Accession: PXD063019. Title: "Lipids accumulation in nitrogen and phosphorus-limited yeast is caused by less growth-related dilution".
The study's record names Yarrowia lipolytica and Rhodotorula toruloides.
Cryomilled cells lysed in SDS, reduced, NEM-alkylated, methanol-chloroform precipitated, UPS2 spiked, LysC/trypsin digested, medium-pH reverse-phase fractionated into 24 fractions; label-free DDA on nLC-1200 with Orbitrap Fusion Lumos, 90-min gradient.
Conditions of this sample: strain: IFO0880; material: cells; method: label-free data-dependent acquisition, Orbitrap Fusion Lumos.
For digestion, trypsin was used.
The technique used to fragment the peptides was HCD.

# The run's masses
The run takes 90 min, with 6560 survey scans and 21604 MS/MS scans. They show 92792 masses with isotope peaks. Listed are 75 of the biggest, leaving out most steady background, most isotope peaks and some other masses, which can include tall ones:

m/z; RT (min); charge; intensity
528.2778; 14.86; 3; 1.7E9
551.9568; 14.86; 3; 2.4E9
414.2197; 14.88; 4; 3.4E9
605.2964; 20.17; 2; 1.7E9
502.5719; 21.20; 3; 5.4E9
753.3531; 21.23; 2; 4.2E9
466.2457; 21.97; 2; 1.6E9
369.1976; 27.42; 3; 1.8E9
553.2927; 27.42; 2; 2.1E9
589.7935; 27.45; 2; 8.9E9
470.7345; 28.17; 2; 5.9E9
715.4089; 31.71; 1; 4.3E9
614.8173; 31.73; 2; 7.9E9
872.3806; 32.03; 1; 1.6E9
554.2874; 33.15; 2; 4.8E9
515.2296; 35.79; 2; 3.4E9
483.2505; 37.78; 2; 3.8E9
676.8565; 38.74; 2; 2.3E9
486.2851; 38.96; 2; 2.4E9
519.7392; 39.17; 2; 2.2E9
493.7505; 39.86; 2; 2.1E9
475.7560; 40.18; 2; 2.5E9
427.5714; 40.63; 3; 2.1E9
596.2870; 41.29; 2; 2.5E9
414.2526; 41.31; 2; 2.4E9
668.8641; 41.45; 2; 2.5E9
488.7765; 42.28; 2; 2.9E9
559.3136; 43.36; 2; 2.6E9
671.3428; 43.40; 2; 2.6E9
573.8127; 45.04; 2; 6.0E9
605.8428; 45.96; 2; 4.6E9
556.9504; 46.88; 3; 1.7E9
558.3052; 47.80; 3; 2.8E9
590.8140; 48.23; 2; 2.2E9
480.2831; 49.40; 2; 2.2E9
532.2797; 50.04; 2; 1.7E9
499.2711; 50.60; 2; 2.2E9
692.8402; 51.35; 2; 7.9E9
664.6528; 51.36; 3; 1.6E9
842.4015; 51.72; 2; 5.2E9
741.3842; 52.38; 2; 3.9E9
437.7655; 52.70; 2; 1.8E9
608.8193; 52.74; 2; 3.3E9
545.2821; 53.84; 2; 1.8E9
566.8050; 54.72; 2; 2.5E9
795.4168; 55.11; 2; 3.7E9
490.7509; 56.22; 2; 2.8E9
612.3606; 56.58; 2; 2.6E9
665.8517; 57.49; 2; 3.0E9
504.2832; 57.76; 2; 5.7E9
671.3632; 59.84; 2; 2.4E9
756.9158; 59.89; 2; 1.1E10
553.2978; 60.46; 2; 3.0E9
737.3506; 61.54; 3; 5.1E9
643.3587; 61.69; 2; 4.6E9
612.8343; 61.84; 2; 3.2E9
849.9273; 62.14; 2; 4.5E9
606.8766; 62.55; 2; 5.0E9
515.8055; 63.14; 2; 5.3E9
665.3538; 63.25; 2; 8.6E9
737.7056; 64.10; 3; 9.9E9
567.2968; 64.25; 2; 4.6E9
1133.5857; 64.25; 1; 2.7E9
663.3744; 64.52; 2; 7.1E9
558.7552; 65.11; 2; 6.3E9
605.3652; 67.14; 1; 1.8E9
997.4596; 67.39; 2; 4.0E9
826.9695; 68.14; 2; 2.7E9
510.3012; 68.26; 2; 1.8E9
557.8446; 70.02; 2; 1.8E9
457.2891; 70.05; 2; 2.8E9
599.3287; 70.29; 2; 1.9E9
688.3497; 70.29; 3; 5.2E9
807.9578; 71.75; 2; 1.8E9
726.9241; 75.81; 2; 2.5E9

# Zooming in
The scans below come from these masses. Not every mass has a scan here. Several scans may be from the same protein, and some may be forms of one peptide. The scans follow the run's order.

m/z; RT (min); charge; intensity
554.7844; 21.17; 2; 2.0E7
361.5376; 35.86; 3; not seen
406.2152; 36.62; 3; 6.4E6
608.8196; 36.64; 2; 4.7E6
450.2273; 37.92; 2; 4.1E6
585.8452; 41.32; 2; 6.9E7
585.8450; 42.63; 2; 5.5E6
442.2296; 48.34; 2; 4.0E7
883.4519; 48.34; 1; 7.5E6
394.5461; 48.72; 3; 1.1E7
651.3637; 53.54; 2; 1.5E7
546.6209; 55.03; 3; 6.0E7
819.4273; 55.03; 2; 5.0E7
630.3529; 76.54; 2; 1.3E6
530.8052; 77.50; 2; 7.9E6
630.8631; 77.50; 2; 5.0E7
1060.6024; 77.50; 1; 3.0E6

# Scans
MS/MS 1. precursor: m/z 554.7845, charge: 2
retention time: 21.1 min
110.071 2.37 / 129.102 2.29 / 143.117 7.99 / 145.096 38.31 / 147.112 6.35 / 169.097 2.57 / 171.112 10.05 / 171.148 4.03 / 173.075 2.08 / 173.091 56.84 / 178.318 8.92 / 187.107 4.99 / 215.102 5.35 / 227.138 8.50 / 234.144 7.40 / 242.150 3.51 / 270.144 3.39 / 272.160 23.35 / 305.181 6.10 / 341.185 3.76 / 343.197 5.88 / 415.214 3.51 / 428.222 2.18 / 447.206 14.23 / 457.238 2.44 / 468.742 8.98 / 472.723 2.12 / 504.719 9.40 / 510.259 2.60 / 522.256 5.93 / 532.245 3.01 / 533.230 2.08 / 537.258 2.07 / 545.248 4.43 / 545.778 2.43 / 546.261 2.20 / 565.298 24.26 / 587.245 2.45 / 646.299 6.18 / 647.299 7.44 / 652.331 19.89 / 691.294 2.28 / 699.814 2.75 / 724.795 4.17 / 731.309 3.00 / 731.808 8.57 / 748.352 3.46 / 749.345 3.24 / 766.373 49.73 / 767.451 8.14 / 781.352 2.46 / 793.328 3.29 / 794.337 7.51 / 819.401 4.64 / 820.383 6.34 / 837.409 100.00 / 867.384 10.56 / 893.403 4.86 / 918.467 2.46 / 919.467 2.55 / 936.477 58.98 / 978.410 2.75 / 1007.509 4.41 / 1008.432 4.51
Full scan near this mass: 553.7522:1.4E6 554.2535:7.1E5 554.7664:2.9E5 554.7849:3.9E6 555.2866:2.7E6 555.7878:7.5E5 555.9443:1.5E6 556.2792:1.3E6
Peptide call: TAVANSPYASK 99%
From: JmjC domain-containing histone demethylation protein 1 (RHTO0S_06e00386g, A0A061AUH2)
Peak identities: [(129.102, "y1-H2O"), (143.117, "int AV-CO"), (145.096, "a2"), (147.112, "y1"), (171.112, "int AV"), (173.091, "b2"), (234.144, "y2"), (242.150, "int AVA"), (272.160, "b3"), (305.181, "y3"), (343.197, "b4"), (457.238, "b5"), (468.742, "y9++"), (545.778, "precursor-H2O++"), (565.298, "y5"), (652.331, "y6"), (748.352, "y7-H2O"), (749.345, "y7-NH3"), (766.373, "y7"), (819.401, "y8-H2O"), (820.383, "y8-NH3"), (837.409, "y8"), (918.467, "y9-H2O"), (919.467, "y9-H2O isotope"), (936.477, "y9"), (1007.509, "y10")]

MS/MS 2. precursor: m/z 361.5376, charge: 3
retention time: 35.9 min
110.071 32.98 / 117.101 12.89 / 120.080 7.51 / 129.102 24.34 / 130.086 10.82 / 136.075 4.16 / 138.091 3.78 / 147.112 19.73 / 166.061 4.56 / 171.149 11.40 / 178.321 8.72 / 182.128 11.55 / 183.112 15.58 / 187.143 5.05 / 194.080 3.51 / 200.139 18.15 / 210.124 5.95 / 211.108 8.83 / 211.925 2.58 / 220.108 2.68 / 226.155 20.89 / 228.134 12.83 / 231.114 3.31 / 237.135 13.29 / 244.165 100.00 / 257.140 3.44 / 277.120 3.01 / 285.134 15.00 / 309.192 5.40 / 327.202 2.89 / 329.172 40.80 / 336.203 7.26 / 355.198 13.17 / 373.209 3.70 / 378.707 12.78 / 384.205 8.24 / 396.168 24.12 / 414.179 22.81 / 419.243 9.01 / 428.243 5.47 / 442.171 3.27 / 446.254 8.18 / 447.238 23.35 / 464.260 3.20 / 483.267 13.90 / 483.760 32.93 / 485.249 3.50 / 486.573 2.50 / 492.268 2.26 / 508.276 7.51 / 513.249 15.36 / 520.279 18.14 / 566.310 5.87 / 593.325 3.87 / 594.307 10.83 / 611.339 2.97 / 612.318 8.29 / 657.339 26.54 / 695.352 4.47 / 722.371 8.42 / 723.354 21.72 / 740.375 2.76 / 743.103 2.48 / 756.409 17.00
Peptide call: VQVVHFEPK 99%
From: Alternative oxidase (RHTO0S_09e04192g, A0A061B4L4)
Peak identities: [(110.071, "imm H"), (120.080, "imm F"), (129.102, "y1-H2O"), (130.086, "y1-NH3"), (147.112, "y1"), (200.139, "a2"), (210.124, "b2-H2O"), (211.108, "b2-NH3"), (226.155, "y2-H2O"), (228.134, "b2"), (237.135, "int VH"), (244.165, "y2"), (257.140, "int HF-CO"), (277.120, "int FE"), (285.134, "int HF"), (309.192, "b3-H2O"), (327.202, "b3"), (329.172, "y5++"), (336.203, "int VVH"), (355.198, "y3-H2O"), (373.209, "y3"), (378.707, "y6++"), (384.205, "int VHF"), (396.168, "int HFE-H2O"), (414.179, "int HFE"), (419.243, "y7-H2O++"), (428.243, "y7++"), (464.260, "int QVVH"), (483.267, "y8-H2O++"), (483.760, "y8-NH3++"), (492.268, "y8++"), (513.249, "int VHFE"), (520.279, "y4"), (657.339, "y5"), (756.409, "y6")]

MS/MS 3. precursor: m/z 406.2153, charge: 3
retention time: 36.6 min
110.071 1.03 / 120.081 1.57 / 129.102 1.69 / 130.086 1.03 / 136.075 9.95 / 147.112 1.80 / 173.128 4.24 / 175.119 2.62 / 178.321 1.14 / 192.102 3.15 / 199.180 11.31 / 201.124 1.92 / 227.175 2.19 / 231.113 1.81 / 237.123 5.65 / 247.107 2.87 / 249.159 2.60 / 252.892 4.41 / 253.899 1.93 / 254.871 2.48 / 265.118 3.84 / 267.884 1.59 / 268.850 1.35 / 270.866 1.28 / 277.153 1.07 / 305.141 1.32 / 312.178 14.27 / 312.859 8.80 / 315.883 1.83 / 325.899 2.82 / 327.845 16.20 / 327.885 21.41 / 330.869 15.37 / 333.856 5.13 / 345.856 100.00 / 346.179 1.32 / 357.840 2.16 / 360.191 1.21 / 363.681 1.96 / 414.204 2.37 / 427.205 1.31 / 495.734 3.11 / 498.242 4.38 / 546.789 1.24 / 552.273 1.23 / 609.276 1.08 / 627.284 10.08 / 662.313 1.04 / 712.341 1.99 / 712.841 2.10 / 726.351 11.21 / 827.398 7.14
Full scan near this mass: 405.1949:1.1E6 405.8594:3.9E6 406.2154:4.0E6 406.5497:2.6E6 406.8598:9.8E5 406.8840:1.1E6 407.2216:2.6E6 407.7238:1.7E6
Peptide call: LLYTVEADHR 99%
From: Pre-mRNA-splicing factor RSE1 (FGENESH: predicted gene_7.187, A0A0K3CL64)
Peak identities: [(110.071, "imm H"), (136.075, "imm Y"), (175.119, "y1"), (199.180, "a2"), (227.175, "b2"), (305.141, "y5-H2O++"), (312.178, "y2"), (363.681, "y6++"), (414.204, "y7++"), (427.205, "y3"), (495.734, "y8++"), (498.242, "y4"), (552.273, "y9++"), (609.276, "y5-H2O"), (627.284, "y5"), (726.351, "y6"), (827.398, "y7")]

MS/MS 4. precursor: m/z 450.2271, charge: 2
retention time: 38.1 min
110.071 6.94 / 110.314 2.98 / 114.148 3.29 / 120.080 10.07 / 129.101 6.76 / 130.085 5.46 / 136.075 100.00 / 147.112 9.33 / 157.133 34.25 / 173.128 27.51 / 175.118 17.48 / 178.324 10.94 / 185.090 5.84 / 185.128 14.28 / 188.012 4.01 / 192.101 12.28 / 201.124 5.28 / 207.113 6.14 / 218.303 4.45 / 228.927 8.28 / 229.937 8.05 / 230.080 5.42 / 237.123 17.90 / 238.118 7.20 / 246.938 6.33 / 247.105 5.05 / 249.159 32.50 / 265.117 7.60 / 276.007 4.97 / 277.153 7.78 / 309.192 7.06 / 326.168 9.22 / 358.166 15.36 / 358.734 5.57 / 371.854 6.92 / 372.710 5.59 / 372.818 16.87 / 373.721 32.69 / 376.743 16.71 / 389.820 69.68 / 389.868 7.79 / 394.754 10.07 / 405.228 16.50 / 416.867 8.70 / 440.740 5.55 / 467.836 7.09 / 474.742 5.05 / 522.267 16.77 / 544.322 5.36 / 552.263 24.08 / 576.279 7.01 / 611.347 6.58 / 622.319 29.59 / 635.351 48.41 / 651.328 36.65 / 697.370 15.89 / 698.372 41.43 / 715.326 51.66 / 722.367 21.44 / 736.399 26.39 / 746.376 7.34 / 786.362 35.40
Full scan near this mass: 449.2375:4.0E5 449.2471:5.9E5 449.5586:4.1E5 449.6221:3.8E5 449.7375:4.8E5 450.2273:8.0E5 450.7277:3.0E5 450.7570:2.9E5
Peptide call: LAYM[Oxidation]MVR 95%
From: Alternative oxidase (RHTO0S_09e04192g, A0A061B4L4)
Peak identities: [(136.075, "imm Y"), (157.133, "a2"), (175.118, "y1"), (185.128, "b2"), (326.168, "y5-CH4SO++"), (358.166, "y5++"), (405.228, "y3"), (552.263, "y4"), (651.328, "y5-CH4SO"), (715.326, "y5"), (722.367, "y6-CH4SO"), (786.362, "y6")]

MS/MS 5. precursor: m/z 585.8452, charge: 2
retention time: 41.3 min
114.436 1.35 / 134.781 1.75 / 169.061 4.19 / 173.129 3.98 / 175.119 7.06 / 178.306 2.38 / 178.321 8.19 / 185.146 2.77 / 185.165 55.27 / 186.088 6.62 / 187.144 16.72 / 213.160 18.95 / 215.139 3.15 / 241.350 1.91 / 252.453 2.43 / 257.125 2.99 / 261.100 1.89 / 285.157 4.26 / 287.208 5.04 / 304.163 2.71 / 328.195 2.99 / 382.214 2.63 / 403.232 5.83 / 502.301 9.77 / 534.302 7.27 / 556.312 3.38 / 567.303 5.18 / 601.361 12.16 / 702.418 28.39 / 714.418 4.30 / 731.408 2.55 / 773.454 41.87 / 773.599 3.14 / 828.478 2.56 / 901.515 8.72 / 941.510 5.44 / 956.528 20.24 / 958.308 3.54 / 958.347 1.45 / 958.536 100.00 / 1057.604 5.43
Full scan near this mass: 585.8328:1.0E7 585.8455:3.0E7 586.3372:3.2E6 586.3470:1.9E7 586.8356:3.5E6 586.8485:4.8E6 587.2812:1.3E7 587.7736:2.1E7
Peptide call: LVGQATVVVER 99%
From: Glucosamine 6-phosphate N-acetyltransferase (FGENESH: predicted gene_2.496, A0A0K3CE61)
Peak identities: [(175.119, "y1"), (185.165, "a2"), (186.088, "int GQ"), (213.160, "b2"), (257.125, "int GQA"), (285.157, "int VGQ"), (304.163, "y2"), (403.232, "y3"), (502.301, "y4"), (702.418, "y6"), (773.454, "y7"), (901.515, "y8"), (941.510, "y9-NH3"), (958.536, "y9"), (1057.604, "y10")]

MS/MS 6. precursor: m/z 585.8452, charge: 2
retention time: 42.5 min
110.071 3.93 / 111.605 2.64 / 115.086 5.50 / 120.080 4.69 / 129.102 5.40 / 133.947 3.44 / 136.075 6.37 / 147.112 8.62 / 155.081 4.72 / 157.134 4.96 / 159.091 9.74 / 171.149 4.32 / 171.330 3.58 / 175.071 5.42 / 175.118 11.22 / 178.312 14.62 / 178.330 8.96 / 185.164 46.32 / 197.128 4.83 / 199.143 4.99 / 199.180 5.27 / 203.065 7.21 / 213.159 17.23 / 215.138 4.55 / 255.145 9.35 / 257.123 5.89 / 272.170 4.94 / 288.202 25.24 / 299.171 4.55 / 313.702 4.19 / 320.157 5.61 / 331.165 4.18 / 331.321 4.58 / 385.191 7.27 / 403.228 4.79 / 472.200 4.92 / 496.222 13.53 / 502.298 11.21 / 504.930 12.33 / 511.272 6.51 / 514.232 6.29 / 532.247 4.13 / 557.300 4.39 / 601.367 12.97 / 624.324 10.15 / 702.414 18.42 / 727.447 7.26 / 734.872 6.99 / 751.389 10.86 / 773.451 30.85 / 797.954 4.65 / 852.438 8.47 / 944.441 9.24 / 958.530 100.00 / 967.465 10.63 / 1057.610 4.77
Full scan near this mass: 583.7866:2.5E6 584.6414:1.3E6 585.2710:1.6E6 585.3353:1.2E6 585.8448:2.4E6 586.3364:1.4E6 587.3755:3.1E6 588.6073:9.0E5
Same precursor as scan 5. The peaks in common include that scan's b2, y1, y3, y4, y6, y7, y9 and y10.
Peptide call: LVGQATVVVER 99%
From: Glucosamine 6-phosphate N-acetyltransferase (FGENESH: predicted gene_2.496, A0A0K3CE61)
Peak identities: [(171.149, "int VV-CO"), (175.118, "y1"), (185.164, "a2"), (199.143, "int VV"), (213.159, "b2"), (257.123, "int GQA"), (403.228, "y3"), (502.298, "y4"), (601.367, "y5"), (702.414, "y6"), (773.451, "y7"), (958.530, "y9"), (1057.610, "y10")]

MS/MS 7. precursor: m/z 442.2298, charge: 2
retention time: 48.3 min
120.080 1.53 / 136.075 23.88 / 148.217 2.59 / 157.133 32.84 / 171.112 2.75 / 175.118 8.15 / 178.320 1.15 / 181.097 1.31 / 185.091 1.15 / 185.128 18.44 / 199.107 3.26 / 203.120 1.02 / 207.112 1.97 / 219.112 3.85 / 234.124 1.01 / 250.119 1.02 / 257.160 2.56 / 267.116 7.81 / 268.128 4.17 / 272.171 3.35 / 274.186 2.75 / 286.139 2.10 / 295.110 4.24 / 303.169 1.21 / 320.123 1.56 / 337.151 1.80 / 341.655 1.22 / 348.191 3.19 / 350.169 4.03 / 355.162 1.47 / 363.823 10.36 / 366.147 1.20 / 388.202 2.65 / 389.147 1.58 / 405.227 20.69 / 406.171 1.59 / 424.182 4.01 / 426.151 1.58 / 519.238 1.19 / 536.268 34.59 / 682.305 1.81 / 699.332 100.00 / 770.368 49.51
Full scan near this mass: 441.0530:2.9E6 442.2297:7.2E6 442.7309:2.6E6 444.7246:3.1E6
Against scan 4, this peptide measures about 15.99 Da lighter. Recurring here: scan 4's b2, y1 and y3. Shifted by that mass, divided by the ion's charge: that scan's y4 to 536.268, y5 to 699.332, y5++ to 350.169, y6 to 770.368.
Peptide call: LAYMMVR 99%
From: Alternative oxidase (RHTO0S_09e04192g, A0A061B4L4)
Peak identities: [(136.075, "imm Y"), (157.133, "a2"), (175.118, "y1"), (185.128, "b2"), (257.160, "y2-NH3"), (267.116, "int YM-CO"), (274.186, "y2"), (295.110, "int YM"), (341.655, "y5-NH3++"), (348.191, "b3"), (350.169, "y5++"), (366.147, "int AYM"), (388.202, "y3-NH3"), (405.227, "y3"), (426.151, "int YMM"), (519.238, "y4-NH3"), (536.268, "y4"), (682.305, "y5-NH3"), (699.332, "y5"), (770.368, "y6")]

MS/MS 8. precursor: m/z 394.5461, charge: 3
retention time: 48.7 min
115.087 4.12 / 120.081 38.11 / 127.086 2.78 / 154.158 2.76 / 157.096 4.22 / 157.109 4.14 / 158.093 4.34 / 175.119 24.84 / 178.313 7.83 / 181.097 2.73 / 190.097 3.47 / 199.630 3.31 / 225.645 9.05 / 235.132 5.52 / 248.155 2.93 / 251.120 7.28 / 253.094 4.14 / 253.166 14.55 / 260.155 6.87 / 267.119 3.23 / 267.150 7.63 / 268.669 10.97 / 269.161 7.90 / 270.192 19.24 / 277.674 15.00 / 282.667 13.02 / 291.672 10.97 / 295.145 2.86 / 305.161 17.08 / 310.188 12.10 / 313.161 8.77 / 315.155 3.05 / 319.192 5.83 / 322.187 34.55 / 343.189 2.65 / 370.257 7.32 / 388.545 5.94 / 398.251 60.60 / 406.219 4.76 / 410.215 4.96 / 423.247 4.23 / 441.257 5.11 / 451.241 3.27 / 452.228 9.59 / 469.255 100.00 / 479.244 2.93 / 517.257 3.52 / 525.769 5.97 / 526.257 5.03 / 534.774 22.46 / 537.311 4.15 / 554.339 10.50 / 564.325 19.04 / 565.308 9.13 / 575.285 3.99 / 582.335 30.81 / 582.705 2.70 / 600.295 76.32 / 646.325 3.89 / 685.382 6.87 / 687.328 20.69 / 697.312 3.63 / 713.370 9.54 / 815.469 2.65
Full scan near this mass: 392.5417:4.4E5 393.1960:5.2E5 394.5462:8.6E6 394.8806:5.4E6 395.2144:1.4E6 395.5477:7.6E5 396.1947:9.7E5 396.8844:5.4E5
Peptide call: IRQPSMFFR 99%
From: Alternative oxidase (RHTO0S_09e04192g, A0A061B4L4)
Peak identities: [(120.081, "imm F"), (127.086, "b2-NH3++"), (157.109, "y1-H2O"), (158.093, "y1-NH3"), (175.119, "y1"), (199.630, "b3++"), (235.132, "y3++"), (248.155, "b4++"), (253.166, "b2-NH3"), (267.150, "int FF-CO"), (270.192, "b2"), (282.667, "b5-H2O++"), (291.672, "b5++"), (295.145, "int FF"), (305.161, "y2-NH3"), (322.187, "y2"), (370.257, "a3"), (388.545, "precursor-H2O+++"), (398.251, "b3"), (451.241, "y3-H2O"), (452.228, "y3-NH3"), (469.255, "y3"), (525.769, "y8-H2O++"), (526.257, "y8-NH3++"), (534.774, "y8++"), (554.339, "a5"), (564.325, "b5-H2O"), (565.308, "b5-NH3"), (582.335, "b5"), (600.295, "y4"), (685.382, "a6"), (687.328, "y5"), (713.370, "b6")]

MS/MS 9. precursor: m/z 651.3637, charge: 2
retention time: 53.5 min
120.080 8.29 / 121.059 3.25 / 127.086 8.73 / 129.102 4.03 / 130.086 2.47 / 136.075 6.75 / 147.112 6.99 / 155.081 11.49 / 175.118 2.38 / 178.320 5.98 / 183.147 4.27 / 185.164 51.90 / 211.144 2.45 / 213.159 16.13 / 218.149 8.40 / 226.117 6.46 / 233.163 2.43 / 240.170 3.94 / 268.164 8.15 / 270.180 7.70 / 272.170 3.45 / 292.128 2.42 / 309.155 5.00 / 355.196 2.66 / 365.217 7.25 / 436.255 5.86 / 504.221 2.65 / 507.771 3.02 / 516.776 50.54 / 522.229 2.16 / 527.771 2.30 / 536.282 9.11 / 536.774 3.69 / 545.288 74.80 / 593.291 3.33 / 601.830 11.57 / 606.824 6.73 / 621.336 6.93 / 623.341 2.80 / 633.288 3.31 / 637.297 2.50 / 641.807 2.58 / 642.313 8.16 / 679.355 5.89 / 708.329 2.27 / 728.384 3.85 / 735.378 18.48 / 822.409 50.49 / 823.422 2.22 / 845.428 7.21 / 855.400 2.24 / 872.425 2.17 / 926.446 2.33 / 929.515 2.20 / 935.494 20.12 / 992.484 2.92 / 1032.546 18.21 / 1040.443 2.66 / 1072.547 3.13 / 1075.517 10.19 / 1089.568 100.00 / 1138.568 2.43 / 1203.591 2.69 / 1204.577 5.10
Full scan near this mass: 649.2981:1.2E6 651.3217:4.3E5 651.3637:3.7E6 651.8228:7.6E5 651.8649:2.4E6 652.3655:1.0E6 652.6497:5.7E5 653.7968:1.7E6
Peptide call: VIGPLSNNAAFAK 99%
From: BY PROTMAP: gi|472586600|gb|EMS24119.1| endothelin-converting enzyme, metalloendopeptidase [Rhodosporidium toruloides NP11] gi|647398005|emb|CDR41541.1| RHTO0S06e02828g1_1 [Rhodosporidium toruloides] (FGENESH: predicted gene_3.298, A0A0K3CFK0)
Peak identities: [(120.080, "imm F"), (127.086, "int GP-CO"), (129.102, "y1-H2O"), (130.086, "y1-NH3"), (147.112, "y1"), (155.081, "int GP"), (183.147, "int PL-CO"), (185.164, "a2"), (211.144, "int PL"), (213.159, "b2"), (218.149, "y2"), (268.164, "int IGP"), (270.180, "b3"), (355.196, "int GPLS"), (365.217, "y3"), (436.255, "y4"), (507.771, "y10-H2O++"), (516.776, "y10++"), (536.282, "y11-H2O++"), (536.774, "y11-NH3++"), (545.288, "y11++"), (601.830, "y12++"), (621.336, "y6"), (735.378, "y7"), (822.409, "y8"), (935.494, "y9"), (1032.546, "y10"), (1072.547, "y11-NH3"), (1089.568, "y11")]

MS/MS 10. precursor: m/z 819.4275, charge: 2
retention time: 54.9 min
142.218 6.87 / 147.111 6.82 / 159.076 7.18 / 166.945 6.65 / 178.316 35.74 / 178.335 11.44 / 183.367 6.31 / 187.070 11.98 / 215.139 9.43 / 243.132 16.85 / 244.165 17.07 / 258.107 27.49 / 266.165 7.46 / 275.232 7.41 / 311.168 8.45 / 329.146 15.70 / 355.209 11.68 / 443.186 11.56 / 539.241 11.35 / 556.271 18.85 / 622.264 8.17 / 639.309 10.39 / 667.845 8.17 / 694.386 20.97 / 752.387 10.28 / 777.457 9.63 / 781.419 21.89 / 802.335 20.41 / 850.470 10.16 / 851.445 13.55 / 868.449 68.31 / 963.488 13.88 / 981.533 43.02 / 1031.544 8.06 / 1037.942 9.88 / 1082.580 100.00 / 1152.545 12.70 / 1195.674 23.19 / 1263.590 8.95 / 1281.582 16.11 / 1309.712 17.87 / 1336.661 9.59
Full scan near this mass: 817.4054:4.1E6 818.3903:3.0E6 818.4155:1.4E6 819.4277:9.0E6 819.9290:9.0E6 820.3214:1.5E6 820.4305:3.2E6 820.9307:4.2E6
Peptide call: DAAANLTISSPLEAHK 99%
From: Pre-mRNA-splicing factor RSE1 (FGENESH: predicted gene_7.187, A0A0K3CL64)
Peak identities: [(147.111, "y1"), (159.076, "a2"), (187.070, "b2"), (215.139, "int LT"), (243.132, "int LE"), (258.107, "b3"), (329.146, "b4"), (355.209, "y3"), (443.186, "b5"), (539.241, "b6-NH3"), (556.271, "b6"), (639.309, "b7-H2O"), (694.386, "y6"), (752.387, "b8-H2O"), (781.419, "y7"), (868.449, "y8"), (981.533, "y9"), (1082.580, "y10"), (1195.674, "y11"), (1309.712, "y12"), (1336.661, "b14-H2O")]

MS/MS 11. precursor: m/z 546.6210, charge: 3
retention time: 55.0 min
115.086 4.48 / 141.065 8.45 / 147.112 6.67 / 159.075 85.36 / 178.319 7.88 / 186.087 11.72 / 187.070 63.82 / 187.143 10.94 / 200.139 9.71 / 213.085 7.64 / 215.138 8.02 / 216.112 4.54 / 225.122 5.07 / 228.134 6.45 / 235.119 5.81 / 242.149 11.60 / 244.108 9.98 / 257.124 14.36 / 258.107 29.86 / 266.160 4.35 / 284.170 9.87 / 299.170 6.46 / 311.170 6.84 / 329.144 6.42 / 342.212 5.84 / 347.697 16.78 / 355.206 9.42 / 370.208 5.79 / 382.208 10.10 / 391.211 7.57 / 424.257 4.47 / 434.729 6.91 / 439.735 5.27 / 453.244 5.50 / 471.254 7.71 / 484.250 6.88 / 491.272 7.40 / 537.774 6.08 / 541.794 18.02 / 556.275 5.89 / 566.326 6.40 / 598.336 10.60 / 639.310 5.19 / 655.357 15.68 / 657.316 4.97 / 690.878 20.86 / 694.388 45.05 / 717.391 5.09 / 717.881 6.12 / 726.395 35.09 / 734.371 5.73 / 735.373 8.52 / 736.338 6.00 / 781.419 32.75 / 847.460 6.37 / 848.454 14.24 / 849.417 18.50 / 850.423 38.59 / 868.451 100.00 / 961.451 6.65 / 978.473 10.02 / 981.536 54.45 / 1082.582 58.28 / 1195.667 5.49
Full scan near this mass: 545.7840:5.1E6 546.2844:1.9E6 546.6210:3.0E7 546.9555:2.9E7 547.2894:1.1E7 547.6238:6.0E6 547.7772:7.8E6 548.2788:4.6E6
The same neutral mass as scan 10, at another charge and at about the same time. Shared peaks include scan 10's y1, y3, y6, y7, y8, y9, y10 and y11.
Peptide call: DAAANLTISSPLEAHK 99%
From: Pre-mRNA-splicing factor RSE1 (FGENESH: predicted gene_7.187, A0A0K3CL64)
Peak identities: [(147.112, "y1"), (159.075, "a2"), (186.087, "int AN"), (187.070, "b2"), (187.143, "int LT-CO"), (200.139, "int NL-CO"), (215.138, "int LT"), (228.134, "int NL"), (257.124, "int AAN"), (258.107, "b3"), (266.160, "y2-H2O"), (284.170, "y2"), (299.170, "y5++"), (329.144, "b4"), (347.697, "y6++"), (355.206, "y3"), (370.208, "int AANL"), (382.208, "y7-H2O++"), (391.211, "y7++"), (434.729, "y8++"), (484.250, "y4"), (491.272, "y9++"), (541.794, "y10++"), (556.275, "b6"), (598.336, "y11++"), (639.310, "b7-H2O"), (655.357, "y12++"), (657.316, "b7"), (690.878, "y13++"), (694.388, "y6"), (717.391, "y14-H2O++"), (717.881, "y14-NH3++"), (726.395, "y14++"), (781.419, "y7"), (868.451, "y8"), (981.536, "y9"), (1082.582, "y10"), (1195.667, "y11")]

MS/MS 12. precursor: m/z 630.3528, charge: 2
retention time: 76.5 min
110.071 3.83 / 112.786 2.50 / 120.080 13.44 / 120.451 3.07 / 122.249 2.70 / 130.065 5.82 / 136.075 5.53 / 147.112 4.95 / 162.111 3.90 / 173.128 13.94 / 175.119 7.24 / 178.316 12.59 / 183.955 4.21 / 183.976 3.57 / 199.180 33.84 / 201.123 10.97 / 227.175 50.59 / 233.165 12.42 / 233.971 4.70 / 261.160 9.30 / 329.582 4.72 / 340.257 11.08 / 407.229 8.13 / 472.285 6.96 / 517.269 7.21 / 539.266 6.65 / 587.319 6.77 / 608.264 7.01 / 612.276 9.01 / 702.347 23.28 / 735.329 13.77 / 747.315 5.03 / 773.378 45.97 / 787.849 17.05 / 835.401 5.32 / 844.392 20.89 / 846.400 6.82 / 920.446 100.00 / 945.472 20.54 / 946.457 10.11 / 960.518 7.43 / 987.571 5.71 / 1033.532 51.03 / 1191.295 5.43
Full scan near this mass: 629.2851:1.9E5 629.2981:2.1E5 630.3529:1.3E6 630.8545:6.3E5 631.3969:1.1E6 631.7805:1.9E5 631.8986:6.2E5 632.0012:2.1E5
Peptide call: LLIFADDISPR 99%
From: Pre-mRNA-splicing factor RSE1 (FGENESH: predicted gene_7.187, A0A0K3CL64)
Peak identities: [(120.080, "imm F"), (173.128, "int IS-CO"), (175.119, "y1"), (199.180, "a2"), (201.123, "int IS"), (227.175, "b2"), (233.165, "int IF-CO"), (261.160, "int IF"), (340.257, "b3"), (472.285, "y4"), (517.269, "y9++"), (587.319, "y5"), (702.347, "y6"), (773.378, "y7"), (920.446, "y8"), (1033.532, "y9")]

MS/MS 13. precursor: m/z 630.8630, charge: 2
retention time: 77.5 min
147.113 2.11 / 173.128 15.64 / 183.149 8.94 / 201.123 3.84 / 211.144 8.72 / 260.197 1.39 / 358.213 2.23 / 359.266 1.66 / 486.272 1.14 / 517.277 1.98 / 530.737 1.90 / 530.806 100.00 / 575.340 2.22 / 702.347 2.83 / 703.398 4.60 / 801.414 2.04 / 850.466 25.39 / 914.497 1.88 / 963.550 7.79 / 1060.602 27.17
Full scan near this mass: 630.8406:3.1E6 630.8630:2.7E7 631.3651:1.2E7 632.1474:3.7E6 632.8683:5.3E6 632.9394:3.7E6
Peptide call: SIPLFQTDVLK 99%
From: Ubiquinol-cytochrome-c reductase complex subunit (QCR10)-domain containing protein (AAT19DRAFT_13608, A0A2T0AC13)
Peak identities: [(147.113, "y1"), (173.128, "a2"), (183.149, "int IP-CO"), (201.123, "b2"), (211.144, "int IP"), (260.197, "y2"), (358.213, "int PLF"), (359.266, "y3"), (486.272, "int PLFQ"), (530.806, "y9++"), (575.340, "y5"), (702.347, "int PLFQTD"), (703.398, "y6"), (850.466, "y7"), (963.550, "y8"), (1060.602, "y9")]

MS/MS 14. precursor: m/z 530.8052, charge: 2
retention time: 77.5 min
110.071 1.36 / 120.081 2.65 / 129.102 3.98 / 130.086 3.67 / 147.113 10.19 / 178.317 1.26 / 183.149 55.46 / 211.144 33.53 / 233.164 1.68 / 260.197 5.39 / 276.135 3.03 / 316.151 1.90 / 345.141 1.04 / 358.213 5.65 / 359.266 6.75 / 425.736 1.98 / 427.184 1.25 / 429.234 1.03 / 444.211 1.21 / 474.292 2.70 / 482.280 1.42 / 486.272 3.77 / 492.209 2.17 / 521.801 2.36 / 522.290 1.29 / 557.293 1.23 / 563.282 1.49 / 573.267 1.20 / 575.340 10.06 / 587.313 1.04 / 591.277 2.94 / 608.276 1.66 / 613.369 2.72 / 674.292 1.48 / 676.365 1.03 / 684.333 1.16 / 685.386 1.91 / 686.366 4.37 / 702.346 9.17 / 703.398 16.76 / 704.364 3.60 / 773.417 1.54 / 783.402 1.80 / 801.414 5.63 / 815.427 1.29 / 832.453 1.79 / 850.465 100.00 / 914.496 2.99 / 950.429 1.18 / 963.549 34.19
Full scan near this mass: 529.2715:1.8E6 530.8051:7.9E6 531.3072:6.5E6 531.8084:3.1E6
Against scan 13, this peptide measures about 200.12 Da lighter. The two peak together, so the shorter may have broken off the longer in the ion source. The peaks in common include that scan's y1, y2, y3, y5, y6, y7 and y8.
Peptide call: PLFQTDVLK 99%
From: Ubiquinol-cytochrome-c reductase complex subunit (QCR10)-domain containing protein (AAT19DRAFT_13608, A0A2T0AC13)
Peak identities: [(120.081, "imm F"), (129.102, "y1-H2O"), (130.086, "y1-NH3"), (147.113, "y1"), (183.149, "a2"), (211.144, "b2"), (260.197, "y2"), (276.135, "int FQ"), (316.151, "int TDV"), (345.141, "int QTD"), (358.213, "b3"), (359.266, "y3"), (425.736, "y7++"), (429.234, "int TDVL"), (444.211, "int QTDV"), (474.292, "y4"), (482.280, "y8++"), (486.272, "b4"), (492.209, "int FQTD"), (521.801, "precursor-H2O++"), (522.290, "precursor-NH3++"), (575.340, "y5"), (587.313, "b5"), (684.333, "b6-H2O"), (685.386, "y6-H2O"), (686.366, "y6-NH3"), (702.346, "b6"), (703.398, "y6"), (773.417, "a7"), (783.402, "b7-H2O"), (801.414, "b7"), (832.453, "y7-H2O"), (850.465, "y7"), (914.496, "b8"), (963.549, "y8")]

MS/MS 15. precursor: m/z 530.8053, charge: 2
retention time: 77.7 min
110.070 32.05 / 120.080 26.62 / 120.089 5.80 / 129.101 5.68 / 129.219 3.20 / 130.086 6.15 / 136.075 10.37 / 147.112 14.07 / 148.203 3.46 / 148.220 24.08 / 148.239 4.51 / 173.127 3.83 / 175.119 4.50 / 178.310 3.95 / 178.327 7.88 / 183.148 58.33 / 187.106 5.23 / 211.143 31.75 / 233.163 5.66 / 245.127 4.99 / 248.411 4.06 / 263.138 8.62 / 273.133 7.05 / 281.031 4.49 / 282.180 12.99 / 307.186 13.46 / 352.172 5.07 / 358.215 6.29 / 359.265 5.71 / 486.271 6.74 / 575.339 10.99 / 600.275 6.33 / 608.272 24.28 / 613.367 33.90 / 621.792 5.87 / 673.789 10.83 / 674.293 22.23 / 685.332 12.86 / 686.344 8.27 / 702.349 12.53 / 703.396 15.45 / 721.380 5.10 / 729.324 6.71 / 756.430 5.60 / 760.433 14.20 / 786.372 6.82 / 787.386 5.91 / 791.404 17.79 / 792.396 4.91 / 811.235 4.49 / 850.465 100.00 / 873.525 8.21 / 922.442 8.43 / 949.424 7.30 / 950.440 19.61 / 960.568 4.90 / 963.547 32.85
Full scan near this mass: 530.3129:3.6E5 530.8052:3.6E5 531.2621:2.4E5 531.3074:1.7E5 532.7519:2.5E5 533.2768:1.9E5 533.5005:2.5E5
The same precursor as scan 14 and at about the same time. Shared peaks include that scan's b4, b6, y1, y3, y5, y6, y7 and y8.
Peptide call: PLFQTDVLK 99%
From: Ubiquinol-cytochrome-c reductase complex subunit (QCR10)-domain containing protein (AAT19DRAFT_13608, A0A2T0AC13)
Peak identities: [(120.080, "imm F"), (129.101, "y1-H2O"), (130.086, "y1-NH3"), (147.112, "y1"), (183.148, "a2"), (211.143, "b2"), (358.215, "b3"), (359.265, "y3"), (486.271, "b4"), (575.339, "y5"), (702.349, "b6"), (703.396, "y6"), (850.465, "y7"), (963.547, "y8")]

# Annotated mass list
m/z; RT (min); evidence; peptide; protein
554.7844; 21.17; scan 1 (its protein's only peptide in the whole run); TAVANSPYASK; JmjC domain-containing histone demethylation protein 1 (A0A061AUH2) (rests on one peptide)
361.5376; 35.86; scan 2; VQVVHFEPK; Alternative oxidase (A0A061B4L4)
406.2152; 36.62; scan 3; LLYTVEADHR; Pre-mRNA-splicing factor RSE1 (A0A0K3CL64)
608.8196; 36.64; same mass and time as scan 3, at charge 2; LLYTVEADHR; Pre-mRNA-splicing factor RSE1 (A0A0K3CL64)
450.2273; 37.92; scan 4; LAYM[Oxidation]MVR; Alternative oxidase (A0A061B4L4)
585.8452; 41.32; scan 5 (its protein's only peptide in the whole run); LVGQATVVVER; Glucosamine 6-phosphate N-acetyltransferase (A0A0K3CE61) (rests on one peptide)
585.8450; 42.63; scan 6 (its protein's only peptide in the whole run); LVGQATVVVER; Glucosamine 6-phosphate N-acetyltransferase (A0A0K3CE61) (rests on one peptide)
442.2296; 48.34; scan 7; LAYMMVR; Alternative oxidase (A0A061B4L4)
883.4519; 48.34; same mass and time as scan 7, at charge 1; LAYMMVR; Alternative oxidase (A0A061B4L4)
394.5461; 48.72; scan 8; IRQPSMFFR; Alternative oxidase (A0A061B4L4)
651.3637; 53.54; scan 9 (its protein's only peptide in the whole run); VIGPLSNNAAFAK; BY PROTMAP: gi|472586600|gb|EMS24119.1| endothelin-converting enzyme, metalloendopeptidase [Rhodosporidium toruloides NP11] gi|647398005|emb|CDR41541.1| RHTO0S06e02828g1_1 [Rhodosporidium toruloides] (A0A0K3CFK0) (rests on one peptide)
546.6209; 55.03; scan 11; DAAANLTISSPLEAHK; Pre-mRNA-splicing factor RSE1 (A0A0K3CL64)
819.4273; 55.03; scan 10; DAAANLTISSPLEAHK; Pre-mRNA-splicing factor RSE1 (A0A0K3CL64)
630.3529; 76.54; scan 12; LLIFADDISPR; Pre-mRNA-splicing factor RSE1 (A0A0K3CL64)
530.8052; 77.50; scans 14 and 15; PLFQTDVLK; Ubiquinol-cytochrome-c reductase complex subunit (QCR10)-domain containing protein (A0A2T0AC13)
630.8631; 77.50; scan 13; SIPLFQTDVLK; Ubiquinol-cytochrome-c reductase complex subunit (QCR10)-domain containing protein (A0A2T0AC13)
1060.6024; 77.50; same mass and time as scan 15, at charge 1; PLFQTDVLK; Ubiquinol-cytochrome-c reductase complex subunit (QCR10)-domain containing protein (A0A2T0AC13)

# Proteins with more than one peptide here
- Scans 2, 4, 7 and 8: 3 peptides of Alternative oxidase (RHTO0S_09e04192g, A0A061B4L4). These scans cover residues 106-114, 120-126 and 232-240 of its 396 residues.
- Scans 3, 10, 11 and 12: 3 peptides of Pre-mRNA-splicing factor RSE1 (FGENESH: predicted gene_7.187, A0A0K3CL64). These scans cover residues 149-164, 806-815 and 1017-1027 of its 1212 residues.
- Scans 13, 14 and 15: 2 peptides of Ubiquinol-cytochrome-c reductase complex subunit (QCR10)-domain containing protein (AAT19DRAFT_13608, A0A2T0AC13). These scans cover residues 80-90 of its 110 residues.